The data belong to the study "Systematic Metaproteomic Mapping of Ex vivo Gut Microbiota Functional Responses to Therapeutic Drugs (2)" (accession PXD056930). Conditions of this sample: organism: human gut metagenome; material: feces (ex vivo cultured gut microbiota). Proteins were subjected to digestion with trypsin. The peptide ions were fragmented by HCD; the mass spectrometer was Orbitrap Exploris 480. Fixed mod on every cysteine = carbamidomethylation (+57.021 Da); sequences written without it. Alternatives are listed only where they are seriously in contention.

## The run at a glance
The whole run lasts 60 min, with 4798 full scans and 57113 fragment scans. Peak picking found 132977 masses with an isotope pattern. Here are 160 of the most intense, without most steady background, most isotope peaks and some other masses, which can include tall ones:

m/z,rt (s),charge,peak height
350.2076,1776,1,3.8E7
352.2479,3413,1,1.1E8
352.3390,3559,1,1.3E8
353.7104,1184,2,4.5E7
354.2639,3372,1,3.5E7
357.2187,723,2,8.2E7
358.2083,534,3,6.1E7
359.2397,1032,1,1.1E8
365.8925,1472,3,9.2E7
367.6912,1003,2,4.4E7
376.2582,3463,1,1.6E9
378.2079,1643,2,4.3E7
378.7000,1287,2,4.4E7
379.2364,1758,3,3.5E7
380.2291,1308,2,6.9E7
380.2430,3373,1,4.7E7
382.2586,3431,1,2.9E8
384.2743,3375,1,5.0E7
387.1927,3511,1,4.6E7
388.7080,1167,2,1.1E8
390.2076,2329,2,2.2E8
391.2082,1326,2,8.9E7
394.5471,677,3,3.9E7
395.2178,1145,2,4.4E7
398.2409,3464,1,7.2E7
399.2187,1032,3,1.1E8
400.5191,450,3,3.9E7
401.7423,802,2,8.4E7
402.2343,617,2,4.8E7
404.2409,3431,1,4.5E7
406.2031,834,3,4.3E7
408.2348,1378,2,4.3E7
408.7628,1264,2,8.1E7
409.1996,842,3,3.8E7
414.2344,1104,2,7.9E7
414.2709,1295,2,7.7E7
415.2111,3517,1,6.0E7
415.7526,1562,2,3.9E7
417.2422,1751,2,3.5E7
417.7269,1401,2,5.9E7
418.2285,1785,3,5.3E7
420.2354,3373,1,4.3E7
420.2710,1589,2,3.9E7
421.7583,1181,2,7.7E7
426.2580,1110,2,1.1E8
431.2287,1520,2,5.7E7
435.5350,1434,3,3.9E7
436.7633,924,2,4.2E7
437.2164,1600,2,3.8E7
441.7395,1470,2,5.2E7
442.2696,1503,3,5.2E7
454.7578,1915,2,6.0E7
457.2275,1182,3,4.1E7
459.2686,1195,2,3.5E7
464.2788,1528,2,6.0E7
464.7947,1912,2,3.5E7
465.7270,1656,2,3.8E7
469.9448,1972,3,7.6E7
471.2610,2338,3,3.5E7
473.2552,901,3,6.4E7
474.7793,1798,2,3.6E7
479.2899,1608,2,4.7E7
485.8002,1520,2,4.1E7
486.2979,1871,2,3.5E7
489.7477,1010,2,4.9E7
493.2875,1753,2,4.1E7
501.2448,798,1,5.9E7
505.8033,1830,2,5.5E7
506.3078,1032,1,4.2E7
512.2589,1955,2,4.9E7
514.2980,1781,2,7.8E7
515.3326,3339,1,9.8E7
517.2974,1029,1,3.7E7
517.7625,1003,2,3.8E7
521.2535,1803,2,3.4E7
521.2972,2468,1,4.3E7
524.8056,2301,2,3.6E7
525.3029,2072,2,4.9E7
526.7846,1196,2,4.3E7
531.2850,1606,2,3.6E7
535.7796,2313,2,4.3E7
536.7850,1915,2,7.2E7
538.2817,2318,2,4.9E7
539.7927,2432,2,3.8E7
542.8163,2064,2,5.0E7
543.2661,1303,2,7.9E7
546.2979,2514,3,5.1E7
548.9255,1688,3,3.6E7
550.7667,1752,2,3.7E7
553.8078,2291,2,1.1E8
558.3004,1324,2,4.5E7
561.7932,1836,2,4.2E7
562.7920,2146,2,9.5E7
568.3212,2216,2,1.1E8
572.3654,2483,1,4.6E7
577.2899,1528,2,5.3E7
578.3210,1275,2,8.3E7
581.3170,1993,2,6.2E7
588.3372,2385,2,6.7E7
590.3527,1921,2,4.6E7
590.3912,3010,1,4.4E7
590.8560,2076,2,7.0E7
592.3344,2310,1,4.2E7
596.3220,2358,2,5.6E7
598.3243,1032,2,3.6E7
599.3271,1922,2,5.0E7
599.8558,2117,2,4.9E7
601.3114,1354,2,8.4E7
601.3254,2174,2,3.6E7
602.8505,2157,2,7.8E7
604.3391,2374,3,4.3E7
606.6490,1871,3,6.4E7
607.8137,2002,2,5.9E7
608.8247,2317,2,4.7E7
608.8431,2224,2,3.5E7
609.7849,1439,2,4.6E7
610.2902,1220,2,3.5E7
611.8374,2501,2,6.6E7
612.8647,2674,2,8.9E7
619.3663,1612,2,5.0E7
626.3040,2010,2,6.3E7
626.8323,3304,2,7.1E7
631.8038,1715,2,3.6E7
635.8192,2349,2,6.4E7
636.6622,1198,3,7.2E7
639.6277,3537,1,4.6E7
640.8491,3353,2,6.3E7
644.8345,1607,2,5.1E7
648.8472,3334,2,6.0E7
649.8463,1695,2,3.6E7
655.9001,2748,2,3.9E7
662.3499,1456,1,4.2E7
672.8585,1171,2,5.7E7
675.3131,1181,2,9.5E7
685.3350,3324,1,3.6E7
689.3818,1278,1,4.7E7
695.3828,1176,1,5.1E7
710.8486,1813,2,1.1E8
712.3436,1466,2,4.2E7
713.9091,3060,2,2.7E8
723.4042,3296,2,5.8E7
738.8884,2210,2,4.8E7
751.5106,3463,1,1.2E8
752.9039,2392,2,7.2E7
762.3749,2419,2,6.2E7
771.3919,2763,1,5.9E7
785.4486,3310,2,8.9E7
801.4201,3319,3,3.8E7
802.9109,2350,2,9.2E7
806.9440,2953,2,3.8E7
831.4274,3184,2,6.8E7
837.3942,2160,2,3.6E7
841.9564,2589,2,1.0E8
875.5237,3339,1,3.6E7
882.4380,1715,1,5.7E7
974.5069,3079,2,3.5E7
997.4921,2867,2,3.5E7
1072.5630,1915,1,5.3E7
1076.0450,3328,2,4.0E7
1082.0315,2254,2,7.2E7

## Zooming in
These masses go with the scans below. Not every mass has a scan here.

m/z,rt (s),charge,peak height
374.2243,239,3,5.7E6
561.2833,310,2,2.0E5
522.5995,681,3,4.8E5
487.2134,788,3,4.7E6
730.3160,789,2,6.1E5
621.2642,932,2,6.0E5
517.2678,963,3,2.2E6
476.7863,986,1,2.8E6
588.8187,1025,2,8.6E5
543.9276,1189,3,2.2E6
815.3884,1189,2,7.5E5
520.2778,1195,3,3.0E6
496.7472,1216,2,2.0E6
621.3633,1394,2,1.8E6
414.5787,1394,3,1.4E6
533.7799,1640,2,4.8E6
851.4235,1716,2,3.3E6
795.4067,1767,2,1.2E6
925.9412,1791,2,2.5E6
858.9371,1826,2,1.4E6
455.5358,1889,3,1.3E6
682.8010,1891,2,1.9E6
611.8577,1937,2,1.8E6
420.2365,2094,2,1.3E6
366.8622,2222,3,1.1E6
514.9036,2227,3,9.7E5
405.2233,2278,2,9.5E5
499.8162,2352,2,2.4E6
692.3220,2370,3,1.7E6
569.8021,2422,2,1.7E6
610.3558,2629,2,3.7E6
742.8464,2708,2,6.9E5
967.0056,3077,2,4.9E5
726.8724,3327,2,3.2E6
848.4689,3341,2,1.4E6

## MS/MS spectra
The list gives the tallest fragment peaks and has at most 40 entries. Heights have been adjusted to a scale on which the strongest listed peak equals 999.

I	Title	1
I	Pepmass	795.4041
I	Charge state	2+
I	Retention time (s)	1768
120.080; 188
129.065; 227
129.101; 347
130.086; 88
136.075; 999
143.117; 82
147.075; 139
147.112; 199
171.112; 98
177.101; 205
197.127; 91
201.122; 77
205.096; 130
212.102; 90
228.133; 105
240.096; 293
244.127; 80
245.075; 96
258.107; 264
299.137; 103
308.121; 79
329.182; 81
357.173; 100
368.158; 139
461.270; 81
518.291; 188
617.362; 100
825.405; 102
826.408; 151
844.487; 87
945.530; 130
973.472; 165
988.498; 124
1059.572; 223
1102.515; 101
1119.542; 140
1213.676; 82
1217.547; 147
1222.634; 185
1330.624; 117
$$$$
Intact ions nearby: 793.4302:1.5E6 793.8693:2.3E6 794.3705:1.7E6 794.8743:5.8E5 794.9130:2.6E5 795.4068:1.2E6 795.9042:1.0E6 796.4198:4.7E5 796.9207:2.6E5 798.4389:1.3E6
Peak identities: 147.112 [y1 +K], 617.362 [y7], 988.498 [y11], 1119.542 [y12 +M], 171.112 [b2 +VA], 228.133 [b3 +G], 357.173 [b4 +E], 129.101 [y1-H2O], 130.086 [y1-NH3], 1102.515 [y12-NH3], 143.117 [a2], 329.182 [a4]
Putative peptide: VAGEIMDAANATGAAVK isolated at M+1 (highly likely, 90%)

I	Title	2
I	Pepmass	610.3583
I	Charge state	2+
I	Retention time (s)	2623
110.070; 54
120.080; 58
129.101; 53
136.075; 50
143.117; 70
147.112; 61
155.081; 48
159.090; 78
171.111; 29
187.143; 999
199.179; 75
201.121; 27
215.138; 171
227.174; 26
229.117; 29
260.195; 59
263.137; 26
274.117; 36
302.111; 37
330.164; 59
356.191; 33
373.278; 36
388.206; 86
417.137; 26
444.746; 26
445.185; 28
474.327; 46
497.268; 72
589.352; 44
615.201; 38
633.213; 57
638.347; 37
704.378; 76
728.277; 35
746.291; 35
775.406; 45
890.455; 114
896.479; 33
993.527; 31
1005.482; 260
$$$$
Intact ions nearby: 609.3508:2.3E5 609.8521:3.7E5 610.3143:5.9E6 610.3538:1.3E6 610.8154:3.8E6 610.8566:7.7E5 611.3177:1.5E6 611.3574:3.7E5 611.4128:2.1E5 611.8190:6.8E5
Peak identities: 356.191 [y3 +HIS], 896.479 [y9], 993.527 [y10 +P], 497.268 [y10++], 227.174 [b2 +IL], 201.121 [y2-H2O], 199.179 [a2], 110.070 [H immonium]
Putative peptide: ILPGVDGLVHIS (about even, 55%)

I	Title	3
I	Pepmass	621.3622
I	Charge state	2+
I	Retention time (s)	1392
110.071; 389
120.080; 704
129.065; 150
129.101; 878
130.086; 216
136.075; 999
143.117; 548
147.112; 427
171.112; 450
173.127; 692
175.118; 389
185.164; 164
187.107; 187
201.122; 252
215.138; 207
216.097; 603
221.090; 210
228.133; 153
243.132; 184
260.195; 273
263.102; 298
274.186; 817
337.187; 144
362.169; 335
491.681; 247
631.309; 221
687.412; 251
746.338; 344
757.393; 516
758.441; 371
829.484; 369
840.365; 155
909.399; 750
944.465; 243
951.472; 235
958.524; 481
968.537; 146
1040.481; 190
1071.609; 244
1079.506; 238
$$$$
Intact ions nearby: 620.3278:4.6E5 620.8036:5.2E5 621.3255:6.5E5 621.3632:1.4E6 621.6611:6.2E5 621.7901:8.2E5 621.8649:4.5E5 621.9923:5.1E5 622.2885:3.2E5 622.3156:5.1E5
Peak identities: 175.118 [y1 +R], 274.186 [y2 +V], 687.412 [y6], 758.441 [y7 +A], 829.484 [y8 +A], 958.524 [y9 +E], 1071.609 [y10 +I], 171.112 [b2 +AV], 968.537 [b10], 143.117 [a2]
Putative peptide: AVIEAAGIKDVR (almost certain, 99%)

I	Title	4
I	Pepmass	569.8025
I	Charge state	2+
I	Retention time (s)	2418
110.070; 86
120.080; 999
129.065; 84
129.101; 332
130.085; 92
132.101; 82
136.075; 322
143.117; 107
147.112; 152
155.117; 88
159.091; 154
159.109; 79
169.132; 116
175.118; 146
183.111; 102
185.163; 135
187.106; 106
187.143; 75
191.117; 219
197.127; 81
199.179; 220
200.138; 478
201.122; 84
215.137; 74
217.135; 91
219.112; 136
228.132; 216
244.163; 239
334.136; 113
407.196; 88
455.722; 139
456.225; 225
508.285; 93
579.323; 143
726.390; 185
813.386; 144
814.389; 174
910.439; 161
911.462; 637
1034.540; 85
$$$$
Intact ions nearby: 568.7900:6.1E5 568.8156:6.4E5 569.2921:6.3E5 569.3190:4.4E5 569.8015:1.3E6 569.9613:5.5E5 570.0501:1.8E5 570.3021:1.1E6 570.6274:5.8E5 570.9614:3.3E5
Peak identities: 175.118 [y1 +R], 508.285 [y4 +GYL], 579.323 [y5 +A], 726.390 [y6 +F], 911.462 [y8 +GQ], 228.132 [b2 +NL], 200.138 [a2], 129.065 [AG internal], 191.117 [FA-CO internal], 219.112 [FA internal], 120.080 [F immonium], 136.075 [Y immonium]
Putative peptide: NLGQFAGYLR (almost certain, 99%)

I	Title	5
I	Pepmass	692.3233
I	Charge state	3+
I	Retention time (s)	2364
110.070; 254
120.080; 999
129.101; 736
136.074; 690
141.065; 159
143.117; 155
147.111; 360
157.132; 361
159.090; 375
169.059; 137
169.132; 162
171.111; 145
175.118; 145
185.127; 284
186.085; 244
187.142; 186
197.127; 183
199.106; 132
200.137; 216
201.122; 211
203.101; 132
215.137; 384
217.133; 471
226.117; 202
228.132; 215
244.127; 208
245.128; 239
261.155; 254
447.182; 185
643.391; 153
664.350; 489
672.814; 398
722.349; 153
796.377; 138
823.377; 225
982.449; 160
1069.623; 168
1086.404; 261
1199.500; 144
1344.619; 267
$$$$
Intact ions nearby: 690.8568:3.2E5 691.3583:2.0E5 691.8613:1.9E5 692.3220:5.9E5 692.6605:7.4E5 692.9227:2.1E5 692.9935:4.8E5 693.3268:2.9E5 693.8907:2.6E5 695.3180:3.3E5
Peak identities: 147.111 [y1 +K], 261.155 [y2 +N], 796.377 [y7], 982.449 [y8 +W], 1344.619 [y12], 672.814 [y12++], 722.349 [y13++ +V], 823.377 [y15++ +SD], 186.085 [b2 +AN], 129.101 [y1-H2O], 244.127 [y2-NH3], 169.059 [b2-NH3], 169.132 [VP-CO internal], 197.127 [VP internal], 217.133 [PF-CO internal], 226.117 [PAG internal], 245.128 [PF internal], 447.182 [PFSD internal], 110.070 [H immonium], 120.080 [F immonium], 136.074 [Y immonium], 159.090 [W immonium]
Putative peptide: ANPFSDVPAGHWAYDSVNK (highly likely, 90%)

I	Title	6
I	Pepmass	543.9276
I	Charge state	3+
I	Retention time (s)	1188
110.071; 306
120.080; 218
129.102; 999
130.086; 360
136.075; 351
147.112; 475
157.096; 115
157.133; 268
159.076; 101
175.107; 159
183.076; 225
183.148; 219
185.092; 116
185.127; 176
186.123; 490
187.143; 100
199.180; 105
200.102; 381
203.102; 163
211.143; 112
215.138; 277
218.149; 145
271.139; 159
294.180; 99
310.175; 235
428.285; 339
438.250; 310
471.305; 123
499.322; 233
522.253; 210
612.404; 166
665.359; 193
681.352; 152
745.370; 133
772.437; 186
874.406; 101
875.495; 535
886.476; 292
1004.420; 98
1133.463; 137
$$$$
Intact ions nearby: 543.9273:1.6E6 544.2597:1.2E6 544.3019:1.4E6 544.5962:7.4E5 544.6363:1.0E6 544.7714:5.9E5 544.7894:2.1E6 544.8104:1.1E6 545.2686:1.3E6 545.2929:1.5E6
Peak identities: 147.112 [y1 +K], 310.175 [y2 +Y], 522.253 [y4 +PD], 1004.420 [y8], 1133.463 [y9 +E], 200.102 [b2 +AQ], 271.139 [b3 +A], 129.102 [y1-H2O], 130.086 [y1-NH3], 183.076 [b2-NH3], 110.071 [H immonium], 136.075 [Y immonium]
Putative peptide: AQAIIENCAHPDYK (almost certain, 99%)

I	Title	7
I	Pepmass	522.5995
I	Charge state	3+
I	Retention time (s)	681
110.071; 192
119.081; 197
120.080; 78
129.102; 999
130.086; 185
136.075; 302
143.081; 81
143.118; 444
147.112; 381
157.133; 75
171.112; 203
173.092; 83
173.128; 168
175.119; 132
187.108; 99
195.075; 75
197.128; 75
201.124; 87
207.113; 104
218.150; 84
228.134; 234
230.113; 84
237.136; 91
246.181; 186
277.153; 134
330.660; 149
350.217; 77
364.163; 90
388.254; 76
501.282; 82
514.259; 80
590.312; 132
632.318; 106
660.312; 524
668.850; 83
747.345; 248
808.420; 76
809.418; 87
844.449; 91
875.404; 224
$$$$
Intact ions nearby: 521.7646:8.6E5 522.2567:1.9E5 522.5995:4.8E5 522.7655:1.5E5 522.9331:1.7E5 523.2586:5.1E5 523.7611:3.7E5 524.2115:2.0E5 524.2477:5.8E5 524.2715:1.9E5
Peak identities: 147.112 [y1 +K], 218.150 [y2 +A], 388.254 [y4 +GL], 590.312 [y6 +SN(deam)], 230.113 [b2 +TQ], 129.102 [y1-H2O], 130.086 [y1-NH3], 201.124 [y2-NH3]
Putative peptide: TQKDM(ox)DKLSN(deam)GLAK (highly likely, 90%)

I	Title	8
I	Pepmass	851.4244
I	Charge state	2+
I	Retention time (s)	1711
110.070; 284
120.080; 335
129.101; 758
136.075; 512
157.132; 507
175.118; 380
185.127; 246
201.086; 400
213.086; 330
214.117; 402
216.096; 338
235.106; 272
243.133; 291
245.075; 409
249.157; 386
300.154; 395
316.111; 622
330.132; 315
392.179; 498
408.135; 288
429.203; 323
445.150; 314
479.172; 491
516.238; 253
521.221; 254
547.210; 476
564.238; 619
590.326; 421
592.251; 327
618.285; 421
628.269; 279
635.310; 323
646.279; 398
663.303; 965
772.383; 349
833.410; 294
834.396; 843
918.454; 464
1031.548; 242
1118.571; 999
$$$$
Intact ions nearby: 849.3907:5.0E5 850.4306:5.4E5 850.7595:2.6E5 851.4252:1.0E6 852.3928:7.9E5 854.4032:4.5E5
Peak identities: 175.118 [y1 +R], 918.454 [y8], 1031.548 [y9 +L], 1118.571 [y10 +S], 772.383 [y15++]
Putative peptide: ASPDGGVSLNTTLAENR (highly likely, 90%)

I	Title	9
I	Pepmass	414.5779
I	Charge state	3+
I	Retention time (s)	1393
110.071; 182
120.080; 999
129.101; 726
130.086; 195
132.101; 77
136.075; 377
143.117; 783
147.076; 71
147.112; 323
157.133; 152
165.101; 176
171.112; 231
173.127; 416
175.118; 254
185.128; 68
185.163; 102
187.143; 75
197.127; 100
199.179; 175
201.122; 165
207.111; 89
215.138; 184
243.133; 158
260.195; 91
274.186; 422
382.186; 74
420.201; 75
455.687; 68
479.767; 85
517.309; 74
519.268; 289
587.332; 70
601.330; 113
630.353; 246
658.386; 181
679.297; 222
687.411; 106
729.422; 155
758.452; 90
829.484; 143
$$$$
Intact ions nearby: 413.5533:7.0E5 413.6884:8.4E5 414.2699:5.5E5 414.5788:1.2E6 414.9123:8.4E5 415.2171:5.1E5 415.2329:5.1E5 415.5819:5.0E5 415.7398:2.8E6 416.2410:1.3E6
The same neutral mass as scan 3, in a different charge state and at about the same time. The peaks in common include scan 3's b2, y1, y2, y6, y7 and y8.
Peak identities: 175.118 [y1 +R], 274.186 [y2 +V], 517.309 [y4 +KD], 687.411 [y6 +GI], 758.452 [y7 +A], 829.484 [y8 +A], 479.767 [y9++ +E], 171.112 [b2 +AV], 143.117 [a2]
Putative peptide: AVIEAAGIKDVR (almost certain, 99%)

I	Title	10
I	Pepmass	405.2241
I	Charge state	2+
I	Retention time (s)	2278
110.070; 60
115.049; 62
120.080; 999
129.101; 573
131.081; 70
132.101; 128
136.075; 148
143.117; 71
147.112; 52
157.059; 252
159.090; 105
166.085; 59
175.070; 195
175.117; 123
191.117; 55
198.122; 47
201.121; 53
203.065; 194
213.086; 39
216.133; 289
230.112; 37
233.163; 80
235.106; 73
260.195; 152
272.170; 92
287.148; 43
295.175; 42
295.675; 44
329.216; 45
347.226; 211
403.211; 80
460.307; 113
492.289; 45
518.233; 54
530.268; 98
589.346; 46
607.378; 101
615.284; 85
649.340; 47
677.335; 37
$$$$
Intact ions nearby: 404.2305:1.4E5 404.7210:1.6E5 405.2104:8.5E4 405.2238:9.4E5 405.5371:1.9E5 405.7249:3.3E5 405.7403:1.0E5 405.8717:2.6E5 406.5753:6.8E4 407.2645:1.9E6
Peak identities: 132.101 [y1 +L], 260.195 [y2 +K], 347.226 [y3 +S], 460.307 [y4 +L], 607.378 [y5 +F], 203.065 [b2 +SD], 329.216 [y3-H2O], 295.675 [y5-NH3++], 175.070 [a2], 198.122 [SK-H2O internal], 201.121 [LS internal], 216.133 [SK internal], 120.080 [F immonium]
Putative peptide: SDFLSKL (almost certain, 99%)

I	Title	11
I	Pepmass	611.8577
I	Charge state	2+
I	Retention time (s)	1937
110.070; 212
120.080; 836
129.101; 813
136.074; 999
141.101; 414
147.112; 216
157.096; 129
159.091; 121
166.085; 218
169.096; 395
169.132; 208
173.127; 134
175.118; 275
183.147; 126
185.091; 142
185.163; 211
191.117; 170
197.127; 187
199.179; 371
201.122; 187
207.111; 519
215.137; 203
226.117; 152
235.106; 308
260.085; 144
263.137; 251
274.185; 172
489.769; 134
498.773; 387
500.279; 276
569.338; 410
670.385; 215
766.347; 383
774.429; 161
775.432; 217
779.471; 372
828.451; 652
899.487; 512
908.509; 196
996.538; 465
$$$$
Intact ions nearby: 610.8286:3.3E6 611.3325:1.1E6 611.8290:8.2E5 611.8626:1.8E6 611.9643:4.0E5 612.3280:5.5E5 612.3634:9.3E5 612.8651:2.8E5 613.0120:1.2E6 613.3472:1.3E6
Peak identities: 175.118 [y1 +R], 274.185 [y2 +V], 500.279 [y4 +PE], 670.385 [y6 +GL], 828.451 [y8 +GT], 899.487 [y9 +A], 996.538 [y10 +P], 498.773 [y10++], 489.769 [y10-H2O++], 199.179 [a2], 226.117 [PAG internal]
Putative peptide: LIPAGTGLPEVR (highly likely, 95%)

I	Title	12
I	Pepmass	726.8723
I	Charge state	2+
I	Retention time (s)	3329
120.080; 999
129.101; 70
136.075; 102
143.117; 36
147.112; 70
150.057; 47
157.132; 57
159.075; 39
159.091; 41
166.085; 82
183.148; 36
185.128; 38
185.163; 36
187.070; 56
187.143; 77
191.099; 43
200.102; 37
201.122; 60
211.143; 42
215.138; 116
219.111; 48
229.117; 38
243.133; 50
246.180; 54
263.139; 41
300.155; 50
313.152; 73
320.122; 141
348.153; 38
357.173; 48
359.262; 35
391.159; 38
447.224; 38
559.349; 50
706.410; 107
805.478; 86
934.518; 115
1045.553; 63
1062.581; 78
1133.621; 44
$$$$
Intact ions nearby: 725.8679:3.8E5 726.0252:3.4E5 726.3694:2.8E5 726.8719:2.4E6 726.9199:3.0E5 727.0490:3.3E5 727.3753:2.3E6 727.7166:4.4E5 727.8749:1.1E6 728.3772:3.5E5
Peak identities: 147.112 [y1 +K], 246.180 [y2 +V], 359.262 [y3 +I], 559.349 [y5 +AE], 706.410 [y6 +F], 805.478 [y7 +V], 934.518 [y8 +E], 1062.581 [y9 +Q], 1133.621 [y10 +A], 320.122 [b3 +GDF], 391.159 [b4 +A], 129.101 [y1-H2O], 1045.553 [y9-NH3], 200.102 [AQ internal], 201.122 [EV-CO internal], 215.138 [EI-CO internal], 219.111 [FA internal], 229.117 [EV internal], 243.133 [EI internal], 348.153 [FAE internal], 357.173 [QEV internal], 447.224 [EVFA internal], 120.080 [F immonium]
Putative peptide: GDFAQEVFAEIVK (almost certain, 99%)

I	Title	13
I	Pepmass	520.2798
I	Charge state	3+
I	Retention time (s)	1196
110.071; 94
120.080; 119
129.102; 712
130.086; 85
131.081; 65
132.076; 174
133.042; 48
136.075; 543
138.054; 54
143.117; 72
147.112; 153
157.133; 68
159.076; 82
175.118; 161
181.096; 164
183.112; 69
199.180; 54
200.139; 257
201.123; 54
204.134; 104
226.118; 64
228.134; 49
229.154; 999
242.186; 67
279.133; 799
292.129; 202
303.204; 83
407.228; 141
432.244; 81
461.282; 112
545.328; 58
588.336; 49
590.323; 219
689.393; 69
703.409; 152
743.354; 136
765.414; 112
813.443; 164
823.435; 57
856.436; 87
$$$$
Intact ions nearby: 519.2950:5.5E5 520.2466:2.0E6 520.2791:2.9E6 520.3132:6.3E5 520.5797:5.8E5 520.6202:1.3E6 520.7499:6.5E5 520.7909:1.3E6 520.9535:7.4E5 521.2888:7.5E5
Peak identities: 175.118 [y1 +R], 461.282 [y4 +TGK], 590.323 [y5 +E], 703.409 [y6 +I], 743.354 [b6], 856.436 [b7 +I], 120.080 [b2-H2O++]
Putative peptide: KQVEEEIIETGKR (highly likely, 90%)

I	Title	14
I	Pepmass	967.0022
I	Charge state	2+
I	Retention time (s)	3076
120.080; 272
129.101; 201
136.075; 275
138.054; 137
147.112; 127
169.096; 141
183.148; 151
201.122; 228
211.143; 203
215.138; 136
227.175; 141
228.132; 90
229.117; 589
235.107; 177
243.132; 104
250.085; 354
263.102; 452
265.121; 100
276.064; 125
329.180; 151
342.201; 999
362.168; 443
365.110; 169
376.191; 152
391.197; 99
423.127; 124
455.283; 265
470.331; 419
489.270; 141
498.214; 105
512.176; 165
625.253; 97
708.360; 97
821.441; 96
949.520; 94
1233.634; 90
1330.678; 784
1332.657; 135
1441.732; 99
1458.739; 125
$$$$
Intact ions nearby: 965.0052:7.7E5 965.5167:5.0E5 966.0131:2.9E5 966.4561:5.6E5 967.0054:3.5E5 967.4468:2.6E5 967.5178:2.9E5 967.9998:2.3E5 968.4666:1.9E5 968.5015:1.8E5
Peak identities: none made
Putative peptide: not identified

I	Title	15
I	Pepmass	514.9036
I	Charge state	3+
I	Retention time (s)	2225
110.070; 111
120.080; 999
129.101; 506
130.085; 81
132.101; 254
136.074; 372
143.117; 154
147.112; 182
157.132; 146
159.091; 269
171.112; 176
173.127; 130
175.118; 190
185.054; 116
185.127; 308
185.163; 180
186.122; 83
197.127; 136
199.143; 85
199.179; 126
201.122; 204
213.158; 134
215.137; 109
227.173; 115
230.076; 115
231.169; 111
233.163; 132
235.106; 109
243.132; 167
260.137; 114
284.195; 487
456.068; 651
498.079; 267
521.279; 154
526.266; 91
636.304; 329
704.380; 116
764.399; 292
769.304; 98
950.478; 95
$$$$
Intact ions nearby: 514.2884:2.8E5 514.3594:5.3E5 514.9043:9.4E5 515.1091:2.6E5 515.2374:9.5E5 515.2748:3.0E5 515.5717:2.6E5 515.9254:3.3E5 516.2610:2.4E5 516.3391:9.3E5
Peak identities: 175.118 [y1 +R], 521.279 [y4 +FQA], 636.304 [y5 +D], 764.399 [y6 +K], 950.478 [y7 +W], 526.266 [y8++ +T], 230.076 [b2 +DN], 120.080 [F immonium], 159.091 [W immonium]
Putative peptide: DNDFTWKDFQAR (almost certain, 99%)

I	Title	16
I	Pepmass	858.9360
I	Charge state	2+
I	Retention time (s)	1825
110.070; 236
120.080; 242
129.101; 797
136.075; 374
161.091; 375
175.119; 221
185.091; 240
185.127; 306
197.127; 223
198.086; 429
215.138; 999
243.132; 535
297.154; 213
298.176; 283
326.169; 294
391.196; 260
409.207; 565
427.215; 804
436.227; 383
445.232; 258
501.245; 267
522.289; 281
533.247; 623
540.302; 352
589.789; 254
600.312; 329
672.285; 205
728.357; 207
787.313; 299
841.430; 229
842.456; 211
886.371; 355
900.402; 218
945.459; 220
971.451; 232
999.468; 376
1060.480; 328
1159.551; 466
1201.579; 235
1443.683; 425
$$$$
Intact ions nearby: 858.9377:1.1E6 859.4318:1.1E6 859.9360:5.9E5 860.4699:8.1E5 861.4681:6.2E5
Peak identities: 161.091 [y2 +AA], 945.459 [y10], 1060.480 [y11 +D], 1159.551 [y12 +V], 243.132 [b2 +EL], 445.232 [b4 +TT], 1443.683 [b14], 326.169 [b3-H2O], 427.215 [b4-H2O], 540.302 [b5-H2O], 215.138 [a2]
Putative peptide: ELTTIVDGGGNKEEIAA (highly likely, 90%)

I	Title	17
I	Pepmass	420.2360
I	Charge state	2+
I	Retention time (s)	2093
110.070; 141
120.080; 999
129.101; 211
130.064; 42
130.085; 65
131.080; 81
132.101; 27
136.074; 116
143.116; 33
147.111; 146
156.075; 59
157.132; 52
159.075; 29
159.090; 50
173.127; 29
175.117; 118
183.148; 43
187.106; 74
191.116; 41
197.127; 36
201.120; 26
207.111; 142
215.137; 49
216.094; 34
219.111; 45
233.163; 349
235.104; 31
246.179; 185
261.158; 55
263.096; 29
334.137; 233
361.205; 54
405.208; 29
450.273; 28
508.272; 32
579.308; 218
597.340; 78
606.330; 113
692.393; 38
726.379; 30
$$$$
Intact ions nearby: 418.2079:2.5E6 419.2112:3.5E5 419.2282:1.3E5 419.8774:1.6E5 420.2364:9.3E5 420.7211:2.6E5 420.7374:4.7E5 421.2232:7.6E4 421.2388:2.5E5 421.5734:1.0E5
Peak identities: 147.111 [y1 +K], 246.179 [y2 +V], 361.205 [y3 +D], 508.272 [y4 +F], 579.308 [y5 +A], 692.393 [y6 +I], 261.158 [b2 +FI], 129.101 [y1-H2O], 130.085 [y1-NH3], 233.163 [a2], 191.116 [AF-CO internal], 219.111 [AF internal], 334.137 [AFD internal], 120.080 [F immonium]
Putative peptide: FIAFDVK (almost certain, 99%)

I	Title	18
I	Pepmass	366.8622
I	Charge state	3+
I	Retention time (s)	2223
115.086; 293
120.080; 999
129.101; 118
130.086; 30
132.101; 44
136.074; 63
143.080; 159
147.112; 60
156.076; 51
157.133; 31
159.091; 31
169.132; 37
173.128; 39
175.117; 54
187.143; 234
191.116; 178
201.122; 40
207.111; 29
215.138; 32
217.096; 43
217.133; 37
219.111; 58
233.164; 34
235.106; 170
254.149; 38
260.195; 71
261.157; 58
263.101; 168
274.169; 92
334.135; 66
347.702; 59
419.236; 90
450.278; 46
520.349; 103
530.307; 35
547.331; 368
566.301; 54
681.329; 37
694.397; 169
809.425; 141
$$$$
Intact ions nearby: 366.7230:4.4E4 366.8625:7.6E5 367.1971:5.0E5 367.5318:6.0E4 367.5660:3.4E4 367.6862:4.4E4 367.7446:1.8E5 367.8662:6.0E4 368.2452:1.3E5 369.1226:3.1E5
Peak identities: 147.112 [y1 +K], 450.278 [y3 +FR], 547.331 [y4 +P], 274.169 [y4++], 694.397 [y5 +F], 347.702 [y5++], 809.425 [y6 +D], 143.080 [b2 +AA], 129.101 [y1-H2O], 130.086 [y1-NH3], 530.307 [y4-NH3], 115.086 [a2], 191.116 [AF-CO internal], 219.111 [AF internal], 235.106 [FD-CO internal], 263.101 [FD internal], 334.135 [AFD internal], 120.080 [F immonium]
Putative peptide: AAFDFPFRK (almost certain, 99%)

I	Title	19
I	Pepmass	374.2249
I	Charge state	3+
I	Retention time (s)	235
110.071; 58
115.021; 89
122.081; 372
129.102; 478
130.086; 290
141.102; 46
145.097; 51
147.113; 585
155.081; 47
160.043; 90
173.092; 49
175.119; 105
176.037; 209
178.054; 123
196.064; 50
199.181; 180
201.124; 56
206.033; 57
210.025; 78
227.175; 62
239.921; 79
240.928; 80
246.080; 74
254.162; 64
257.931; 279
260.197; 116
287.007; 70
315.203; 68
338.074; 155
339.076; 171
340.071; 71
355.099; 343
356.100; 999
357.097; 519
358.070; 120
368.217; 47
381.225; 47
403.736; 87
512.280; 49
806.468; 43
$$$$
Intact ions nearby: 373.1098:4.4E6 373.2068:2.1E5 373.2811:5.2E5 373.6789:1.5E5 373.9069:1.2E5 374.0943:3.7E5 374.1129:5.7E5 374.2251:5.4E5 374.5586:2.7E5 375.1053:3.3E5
Peak identities: 147.113 [y1 +K], 315.203 [y3 +PA], 254.162 [b2 +RP], 368.217 [b7++], 806.468 [b8 +A], 403.736 [b8++], 129.102 [y1-H2O], 130.086 [y1-NH3], 201.124 [y2-NH3]
Putative peptide: RPKPGQAAPAK (highly likely, 90%)

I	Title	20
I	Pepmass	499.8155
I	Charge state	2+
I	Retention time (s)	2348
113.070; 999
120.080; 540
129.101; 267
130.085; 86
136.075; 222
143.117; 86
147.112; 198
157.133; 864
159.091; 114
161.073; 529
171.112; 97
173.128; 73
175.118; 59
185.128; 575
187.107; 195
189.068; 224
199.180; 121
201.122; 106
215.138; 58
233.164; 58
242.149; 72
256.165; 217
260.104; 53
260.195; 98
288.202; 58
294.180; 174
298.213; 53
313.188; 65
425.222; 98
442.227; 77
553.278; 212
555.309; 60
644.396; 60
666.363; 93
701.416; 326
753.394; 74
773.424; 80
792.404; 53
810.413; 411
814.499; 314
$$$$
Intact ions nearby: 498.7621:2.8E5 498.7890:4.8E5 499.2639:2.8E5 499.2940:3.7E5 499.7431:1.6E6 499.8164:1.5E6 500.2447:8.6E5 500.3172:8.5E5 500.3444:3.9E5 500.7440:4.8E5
Peak identities: 147.112 [y1 +K], 260.195 [y2 +L], 644.396 [y6], 701.416 [y7 +G], 814.499 [y8 +L], 185.128 [b2 +AI], 298.213 [b3 +L], 129.101 [y1-H2O], 130.085 [y1-NH3], 157.133 [a2], 242.149 [LGA internal], 256.165 [AAL internal], 313.188 [LGAA internal]
Putative peptide: AILGAALELK (about even, 50%); else AILGAAIELK (about even, 50%)

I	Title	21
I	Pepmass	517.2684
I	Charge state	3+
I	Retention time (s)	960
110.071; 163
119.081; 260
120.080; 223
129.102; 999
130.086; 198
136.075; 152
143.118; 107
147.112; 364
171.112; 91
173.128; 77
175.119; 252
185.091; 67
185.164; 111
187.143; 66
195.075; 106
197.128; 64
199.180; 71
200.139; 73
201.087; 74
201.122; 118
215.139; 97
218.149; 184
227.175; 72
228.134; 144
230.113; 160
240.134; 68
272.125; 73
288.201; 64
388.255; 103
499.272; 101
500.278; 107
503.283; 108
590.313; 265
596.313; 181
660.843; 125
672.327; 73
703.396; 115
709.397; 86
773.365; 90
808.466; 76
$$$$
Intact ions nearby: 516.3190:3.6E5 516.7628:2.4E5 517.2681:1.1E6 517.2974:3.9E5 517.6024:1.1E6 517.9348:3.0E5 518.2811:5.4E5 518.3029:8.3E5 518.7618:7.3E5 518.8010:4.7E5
Against scan 7, the neutral mass is about 15.99 Da lighter. The peaks in common include that scan's b2, y1, y2, y4 and y6.
Peak identities: 147.112 [y1 +K], 218.149 [y2 +A], 388.255 [y4 +GL], 503.283 [y5 +N(deam)], 590.313 [y6 +S], 703.396 [y7 +L], 660.843 [y12++], 230.113 [b2 +TQ], 129.102 [y1-H2O], 130.086 [y1-NH3], 200.139 [y2-H2O], 201.122 [y2-NH3]
Putative peptide: TQKDMDKLSN(deam)GLAK (almost certain, 98%)

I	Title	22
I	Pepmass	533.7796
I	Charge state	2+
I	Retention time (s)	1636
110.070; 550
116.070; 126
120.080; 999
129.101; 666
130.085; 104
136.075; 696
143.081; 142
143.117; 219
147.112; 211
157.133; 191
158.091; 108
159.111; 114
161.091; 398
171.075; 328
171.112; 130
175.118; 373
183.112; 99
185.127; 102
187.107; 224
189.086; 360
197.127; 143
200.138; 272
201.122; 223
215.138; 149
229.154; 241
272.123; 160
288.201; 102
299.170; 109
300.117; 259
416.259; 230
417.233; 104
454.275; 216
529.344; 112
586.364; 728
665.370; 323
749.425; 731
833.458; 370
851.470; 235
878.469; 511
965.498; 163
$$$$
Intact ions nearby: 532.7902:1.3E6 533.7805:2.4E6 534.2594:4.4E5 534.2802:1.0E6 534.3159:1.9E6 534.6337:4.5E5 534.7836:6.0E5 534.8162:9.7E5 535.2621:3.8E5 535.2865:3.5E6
Peak identities: 175.118 [y1 +R], 288.201 [y2 +L], 416.259 [y3 +Q], 529.344 [y4 +I], 586.364 [y5 +G], 749.425 [y6 +Y], 878.469 [y7 +E], 965.498 [y8 +S], 189.086 [b2 +TS], 158.091 [y1-NH3], 171.075 [b2-H2O], 300.117 [b3-H2O], 161.091 [a2], 143.117 [GI-CO internal], 171.112 [GI internal], 299.170 [GIQ internal], 136.075 [Y immonium]
Putative peptide: TSEYGIQLR (almost certain, 99%)

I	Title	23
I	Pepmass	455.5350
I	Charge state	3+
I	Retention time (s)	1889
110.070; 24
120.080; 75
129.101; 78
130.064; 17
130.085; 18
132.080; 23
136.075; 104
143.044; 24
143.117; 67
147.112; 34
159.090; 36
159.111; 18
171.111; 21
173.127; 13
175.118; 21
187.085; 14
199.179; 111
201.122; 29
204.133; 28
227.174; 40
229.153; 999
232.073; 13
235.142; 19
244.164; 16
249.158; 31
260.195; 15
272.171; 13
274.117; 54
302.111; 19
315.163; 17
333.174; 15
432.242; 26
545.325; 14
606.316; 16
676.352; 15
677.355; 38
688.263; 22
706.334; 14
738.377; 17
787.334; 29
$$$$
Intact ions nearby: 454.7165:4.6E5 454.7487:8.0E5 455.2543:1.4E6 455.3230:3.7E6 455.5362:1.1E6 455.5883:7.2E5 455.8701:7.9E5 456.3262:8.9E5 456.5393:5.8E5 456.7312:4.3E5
Peak identities: 147.112 [y1 +K], 688.263 [y5], 787.334 [y6 +V], 302.111 [b2 +DW], 129.101 [y1-H2O], 130.085 [y1-NH3], 274.117 [a2], 110.070 [H immonium], 136.075 [Y immonium], 159.090 [W immonium]
Putative peptide: DWLYVEDHCK (highly likely, 90%)

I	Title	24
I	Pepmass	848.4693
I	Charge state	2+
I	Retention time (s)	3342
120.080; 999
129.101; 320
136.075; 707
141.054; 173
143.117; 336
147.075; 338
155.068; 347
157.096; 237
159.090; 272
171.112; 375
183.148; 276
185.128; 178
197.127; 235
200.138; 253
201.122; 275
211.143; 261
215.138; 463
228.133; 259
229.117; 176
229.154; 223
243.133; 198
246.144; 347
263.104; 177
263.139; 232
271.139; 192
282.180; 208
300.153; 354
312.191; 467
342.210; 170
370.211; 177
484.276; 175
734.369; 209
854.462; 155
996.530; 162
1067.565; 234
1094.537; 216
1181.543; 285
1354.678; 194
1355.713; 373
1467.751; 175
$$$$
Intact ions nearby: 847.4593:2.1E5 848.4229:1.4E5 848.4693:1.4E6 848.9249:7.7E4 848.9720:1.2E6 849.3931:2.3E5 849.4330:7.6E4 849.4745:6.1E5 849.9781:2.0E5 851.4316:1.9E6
Peak identities: 147.075 [y2 +GA], 246.144 [y3 +V], 171.112 [b2 +GI], 300.153 [b3 +E], 484.276 [b5 +LA], 854.462 [b8 +EQL], 996.530 [b10 +AA], 1067.565 [b11 +A], 228.133 [y3-H2O], 143.117 [a2], 271.139 [GGGV internal]
Putative peptide: GIELAEQLAAALGGGVVGA (highly likely, 90%)

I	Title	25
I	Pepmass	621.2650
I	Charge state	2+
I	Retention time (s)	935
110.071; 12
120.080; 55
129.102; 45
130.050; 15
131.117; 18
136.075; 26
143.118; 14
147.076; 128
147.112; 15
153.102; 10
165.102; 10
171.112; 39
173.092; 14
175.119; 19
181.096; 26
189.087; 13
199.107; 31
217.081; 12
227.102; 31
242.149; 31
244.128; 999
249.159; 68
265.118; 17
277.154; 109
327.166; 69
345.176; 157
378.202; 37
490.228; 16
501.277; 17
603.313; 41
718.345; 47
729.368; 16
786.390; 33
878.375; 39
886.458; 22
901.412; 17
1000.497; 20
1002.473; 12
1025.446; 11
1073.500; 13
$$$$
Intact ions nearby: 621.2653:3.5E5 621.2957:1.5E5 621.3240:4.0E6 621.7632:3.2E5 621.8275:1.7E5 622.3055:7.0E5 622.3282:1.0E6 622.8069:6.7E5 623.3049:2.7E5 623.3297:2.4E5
Peak identities: 175.119 [y1 +R], 718.345 [y7], 878.375 [y8 +C], 1025.446 [y9 +F], 217.081 [b2 +DT], 189.087 [a2], 120.080 [F immonium]
Putative peptide: DTFCGANEATR (more likely than not, 70%)

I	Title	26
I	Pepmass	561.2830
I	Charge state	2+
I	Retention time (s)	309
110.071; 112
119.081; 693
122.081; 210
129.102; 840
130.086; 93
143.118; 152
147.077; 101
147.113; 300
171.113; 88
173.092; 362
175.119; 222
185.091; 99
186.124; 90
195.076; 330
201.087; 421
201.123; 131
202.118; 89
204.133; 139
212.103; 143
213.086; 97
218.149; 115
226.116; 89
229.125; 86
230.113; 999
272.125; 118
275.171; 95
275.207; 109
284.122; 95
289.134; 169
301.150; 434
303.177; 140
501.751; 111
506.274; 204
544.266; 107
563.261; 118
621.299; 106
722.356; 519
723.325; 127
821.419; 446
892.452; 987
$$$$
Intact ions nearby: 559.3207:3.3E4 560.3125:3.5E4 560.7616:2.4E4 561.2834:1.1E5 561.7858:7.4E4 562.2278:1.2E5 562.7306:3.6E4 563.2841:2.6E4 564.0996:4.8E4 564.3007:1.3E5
Peak identities: none made
Putative peptide: no peptide assigned

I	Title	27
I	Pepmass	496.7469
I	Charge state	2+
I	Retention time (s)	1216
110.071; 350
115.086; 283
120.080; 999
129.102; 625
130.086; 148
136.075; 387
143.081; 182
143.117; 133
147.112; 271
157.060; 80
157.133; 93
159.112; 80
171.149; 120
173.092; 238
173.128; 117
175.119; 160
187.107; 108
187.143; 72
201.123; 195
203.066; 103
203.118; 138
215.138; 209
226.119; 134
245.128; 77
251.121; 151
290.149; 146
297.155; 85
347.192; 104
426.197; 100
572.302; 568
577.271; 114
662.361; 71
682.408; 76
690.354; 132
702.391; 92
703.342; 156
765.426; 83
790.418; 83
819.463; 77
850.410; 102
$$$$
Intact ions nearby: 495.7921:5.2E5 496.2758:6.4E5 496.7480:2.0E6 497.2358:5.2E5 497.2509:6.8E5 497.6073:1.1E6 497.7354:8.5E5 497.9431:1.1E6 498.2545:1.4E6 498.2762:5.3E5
Peak identities: 147.112 [y1 +K], 347.192 [y3 +AE], 572.302 [y5 +PQ], 703.342 [y6 +M], 850.410 [y7 +F], 143.081 [b2 +AA], 290.149 [b3 +F], 129.102 [y1-H2O], 130.086 [y1-NH3], 115.086 [a2], 297.155 [PQA internal], 426.197 [PQAE internal], 120.080 [F immonium]
Putative peptide: AAFMPQAEK (highly likely, 85%)

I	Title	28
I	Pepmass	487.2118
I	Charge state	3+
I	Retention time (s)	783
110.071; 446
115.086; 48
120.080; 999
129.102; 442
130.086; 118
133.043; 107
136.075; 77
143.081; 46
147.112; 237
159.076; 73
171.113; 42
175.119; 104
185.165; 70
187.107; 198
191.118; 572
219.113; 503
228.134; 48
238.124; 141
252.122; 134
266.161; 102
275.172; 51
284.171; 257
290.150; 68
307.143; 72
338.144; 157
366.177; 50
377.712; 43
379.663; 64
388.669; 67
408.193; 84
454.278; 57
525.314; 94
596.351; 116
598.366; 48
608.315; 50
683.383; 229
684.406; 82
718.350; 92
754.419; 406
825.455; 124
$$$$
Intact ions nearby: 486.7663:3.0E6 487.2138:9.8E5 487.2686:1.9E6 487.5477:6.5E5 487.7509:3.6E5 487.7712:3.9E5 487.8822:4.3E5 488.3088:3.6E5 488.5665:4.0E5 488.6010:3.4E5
Peak identities: 147.112 [y1 +K], 307.143 [y2 +C], 408.193 [y3 +T], 366.177 [b3 +HLD], 252.122 [b4++ +H], 338.144 [b6++ +GD], 388.669 [b7++ +T], 129.102 [y1-H2O], 130.086 [y1-NH3], 379.663 [b7-H2O++], 110.071 [H immonium], 120.080 [F immonium], 133.043 [C(cam) immonium]
Putative peptide: HLDHGDTFETCK (almost certain, 99%)

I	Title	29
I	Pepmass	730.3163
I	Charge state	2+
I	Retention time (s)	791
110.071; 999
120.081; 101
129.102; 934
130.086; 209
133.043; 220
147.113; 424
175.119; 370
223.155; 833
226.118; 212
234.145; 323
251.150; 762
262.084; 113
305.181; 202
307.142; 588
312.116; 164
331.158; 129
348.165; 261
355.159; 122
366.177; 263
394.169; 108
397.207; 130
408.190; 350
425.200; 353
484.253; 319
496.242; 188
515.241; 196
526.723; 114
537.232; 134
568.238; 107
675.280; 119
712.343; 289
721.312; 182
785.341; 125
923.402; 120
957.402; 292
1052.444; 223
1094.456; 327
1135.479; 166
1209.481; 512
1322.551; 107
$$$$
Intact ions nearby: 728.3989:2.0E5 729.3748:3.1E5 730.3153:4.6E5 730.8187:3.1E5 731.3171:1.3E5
The same neutral mass as scan 28, in a different charge state and at about the same time. Recurring here: scan 28's b3, y1, y2 and y3.
Peak identities: 147.113 [y1 +K], 307.142 [y2 +C], 408.190 [y3 +T], 537.232 [y4 +E], 785.341 [y6 +TF], 957.402 [y8 +GD], 1094.456 [y9 +H], 1209.481 [y10 +D], 1322.551 [y11 +L], 251.150 [b2 +HL], 366.177 [b3 +D], 675.280 [b6 +HGD], 923.402 [b8 +TF], 1052.444 [b9 +E], 526.723 [b9++], 129.102 [y1-H2O], 130.086 [y1-NH3], 348.165 [b3-H2O], 1135.479 [b10-H2O], 568.238 [b10-H2O++], 223.155 [a2], 721.312 [p-H2O++], 262.084 [TC internal], 110.071 [H immonium], 120.081 [F immonium], 133.043 [C(cam) immonium]
Putative peptide: HLDHGDTFETCK (almost certain, 99%)

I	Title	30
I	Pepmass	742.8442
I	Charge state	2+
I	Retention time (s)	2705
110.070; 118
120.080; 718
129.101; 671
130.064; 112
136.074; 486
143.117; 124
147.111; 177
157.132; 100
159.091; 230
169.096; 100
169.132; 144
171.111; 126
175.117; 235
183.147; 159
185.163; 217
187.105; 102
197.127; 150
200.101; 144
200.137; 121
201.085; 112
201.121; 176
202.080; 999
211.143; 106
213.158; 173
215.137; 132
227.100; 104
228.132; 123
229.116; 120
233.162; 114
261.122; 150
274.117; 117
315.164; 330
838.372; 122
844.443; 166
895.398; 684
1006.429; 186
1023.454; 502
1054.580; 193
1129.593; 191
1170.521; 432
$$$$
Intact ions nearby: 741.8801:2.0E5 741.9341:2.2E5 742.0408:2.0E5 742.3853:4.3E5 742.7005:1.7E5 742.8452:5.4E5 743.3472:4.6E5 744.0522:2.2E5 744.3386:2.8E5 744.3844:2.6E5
Peak identities: 175.117 [y1 +R], 838.372 [y6], 895.398 [y7 +G], 1023.454 [y8 +Q], 1170.521 [y9 +F], 202.080 [b2 +SN], 315.164 [b3 +L], 1006.429 [y8-NH3], 200.137 [NL-CO internal], 228.132 [NL internal], 274.117 [SW internal], 120.080 [F immonium], 159.091 [W immonium]
Putative peptide: SNLFQGSWNFER (highly likely, 90%)

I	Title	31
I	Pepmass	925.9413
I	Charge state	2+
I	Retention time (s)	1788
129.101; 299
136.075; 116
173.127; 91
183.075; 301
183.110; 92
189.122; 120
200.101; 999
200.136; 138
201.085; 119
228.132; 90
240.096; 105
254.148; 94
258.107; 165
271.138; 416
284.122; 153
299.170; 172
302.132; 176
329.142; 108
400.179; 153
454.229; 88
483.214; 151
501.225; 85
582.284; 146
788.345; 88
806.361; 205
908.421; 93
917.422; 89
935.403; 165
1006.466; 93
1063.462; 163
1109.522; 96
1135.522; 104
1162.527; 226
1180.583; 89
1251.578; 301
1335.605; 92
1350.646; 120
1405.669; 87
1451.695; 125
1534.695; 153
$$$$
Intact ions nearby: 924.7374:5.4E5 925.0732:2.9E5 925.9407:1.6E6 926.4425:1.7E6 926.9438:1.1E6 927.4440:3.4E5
Peak identities: 189.122 [y2 +VA], 1251.578 [y11], 1350.646 [y12 +V], 1451.695 [y13 +T], 200.101 [b2 +AQ], 271.138 [b3 +A], 400.179 [b4 +E], 501.225 [b5 +T], 1534.695 [b14], 299.170 [y3-H2O], 183.075 [b2-NH3], 483.214 [b5-H2O], 582.284 [b6-H2O], 917.422 [p-NH3++], 201.085 [AE internal], 228.132 [QV internal], 240.096 [EQ-H2O internal], 258.107 [EQ internal], 284.122 [AET-H2O internal], 302.132 [AET internal], 329.142 [QAE internal], 136.075 [Y immonium]
Putative peptide: AQAETVGDNYDKIEQVA (almost certain, 99%)

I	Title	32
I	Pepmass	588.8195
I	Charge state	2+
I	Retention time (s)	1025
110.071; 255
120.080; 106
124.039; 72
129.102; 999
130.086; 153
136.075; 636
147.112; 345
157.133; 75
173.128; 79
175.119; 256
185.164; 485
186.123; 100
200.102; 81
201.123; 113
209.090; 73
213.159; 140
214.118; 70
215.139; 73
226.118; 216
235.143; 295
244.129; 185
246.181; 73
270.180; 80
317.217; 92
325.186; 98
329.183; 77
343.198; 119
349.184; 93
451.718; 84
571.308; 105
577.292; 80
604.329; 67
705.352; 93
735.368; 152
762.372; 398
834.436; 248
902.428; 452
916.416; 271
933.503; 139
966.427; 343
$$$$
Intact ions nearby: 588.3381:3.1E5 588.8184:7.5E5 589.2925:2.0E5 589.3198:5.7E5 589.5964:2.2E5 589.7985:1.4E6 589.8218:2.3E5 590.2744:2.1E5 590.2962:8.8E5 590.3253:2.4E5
Peak identities: 147.112 [y1 +K], 246.181 [y2 +V], 317.217 [y3 +A], 604.329 [y6 +TAD], 735.368 [y7 +M], 834.436 [y8 +V], 933.503 [y9 +V], 244.129 [b2 +DK], 343.198 [b3 +V], 129.102 [y1-H2O], 130.086 [y1-NH3], 226.118 [b2-H2O], 325.186 [b3-H2O]
Putative peptide: DKVVMTADAVK (almost certain, 99%)

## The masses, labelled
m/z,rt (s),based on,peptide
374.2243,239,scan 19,RPKPGQAAPAK
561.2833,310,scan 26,no label
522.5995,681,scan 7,TQKDM(ox)DKLSN(deam)GLAK
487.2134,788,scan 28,HLDHGDTFETCK
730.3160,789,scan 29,HLDHGDTFETCK
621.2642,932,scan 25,DTFCGANEATR (uncertain)
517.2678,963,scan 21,TQKDMDKLSN(deam)GLAK
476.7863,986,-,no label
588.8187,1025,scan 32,DKVVMTADAVK
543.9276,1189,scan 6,AQAIIENCAHPDYK
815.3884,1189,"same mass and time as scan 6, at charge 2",AQAIIENCAHPDYK
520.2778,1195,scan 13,KQVEEEIIETGKR
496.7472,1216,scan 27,AAFMPQAEK
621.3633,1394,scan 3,AVIEAAGIKDVR
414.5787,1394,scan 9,AVIEAAGIKDVR
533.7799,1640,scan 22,TSEYGIQLR
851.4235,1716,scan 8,ASPDGGVSLNTTLAENR
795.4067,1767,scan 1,VAGEIMDAANATGAAVK isolated at M+1
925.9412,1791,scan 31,AQAETVGDNYDKIEQVA
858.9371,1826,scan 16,ELTTIVDGGGNKEEIAA
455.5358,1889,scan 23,DWLYVEDHCK
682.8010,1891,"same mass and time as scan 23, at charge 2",DWLYVEDHCK
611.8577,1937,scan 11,LIPAGTGLPEVR
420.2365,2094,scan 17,FIAFDVK
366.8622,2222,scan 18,AAFDFPFRK
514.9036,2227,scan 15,DNDFTWKDFQAR
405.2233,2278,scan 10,SDFLSKL
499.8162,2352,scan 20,AILGAALELK (I or L uncertain)
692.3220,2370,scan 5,ANPFSDVPAGHWAYDSVNK
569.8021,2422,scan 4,NLGQFAGYLR
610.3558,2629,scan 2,ILPGVDGLVHIS (uncertain)
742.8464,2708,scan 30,SNLFQGSWNFER
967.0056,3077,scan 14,no label
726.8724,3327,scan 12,GDFAQEVFAEIVK
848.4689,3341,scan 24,GIELAEQLAAALGGGVVGA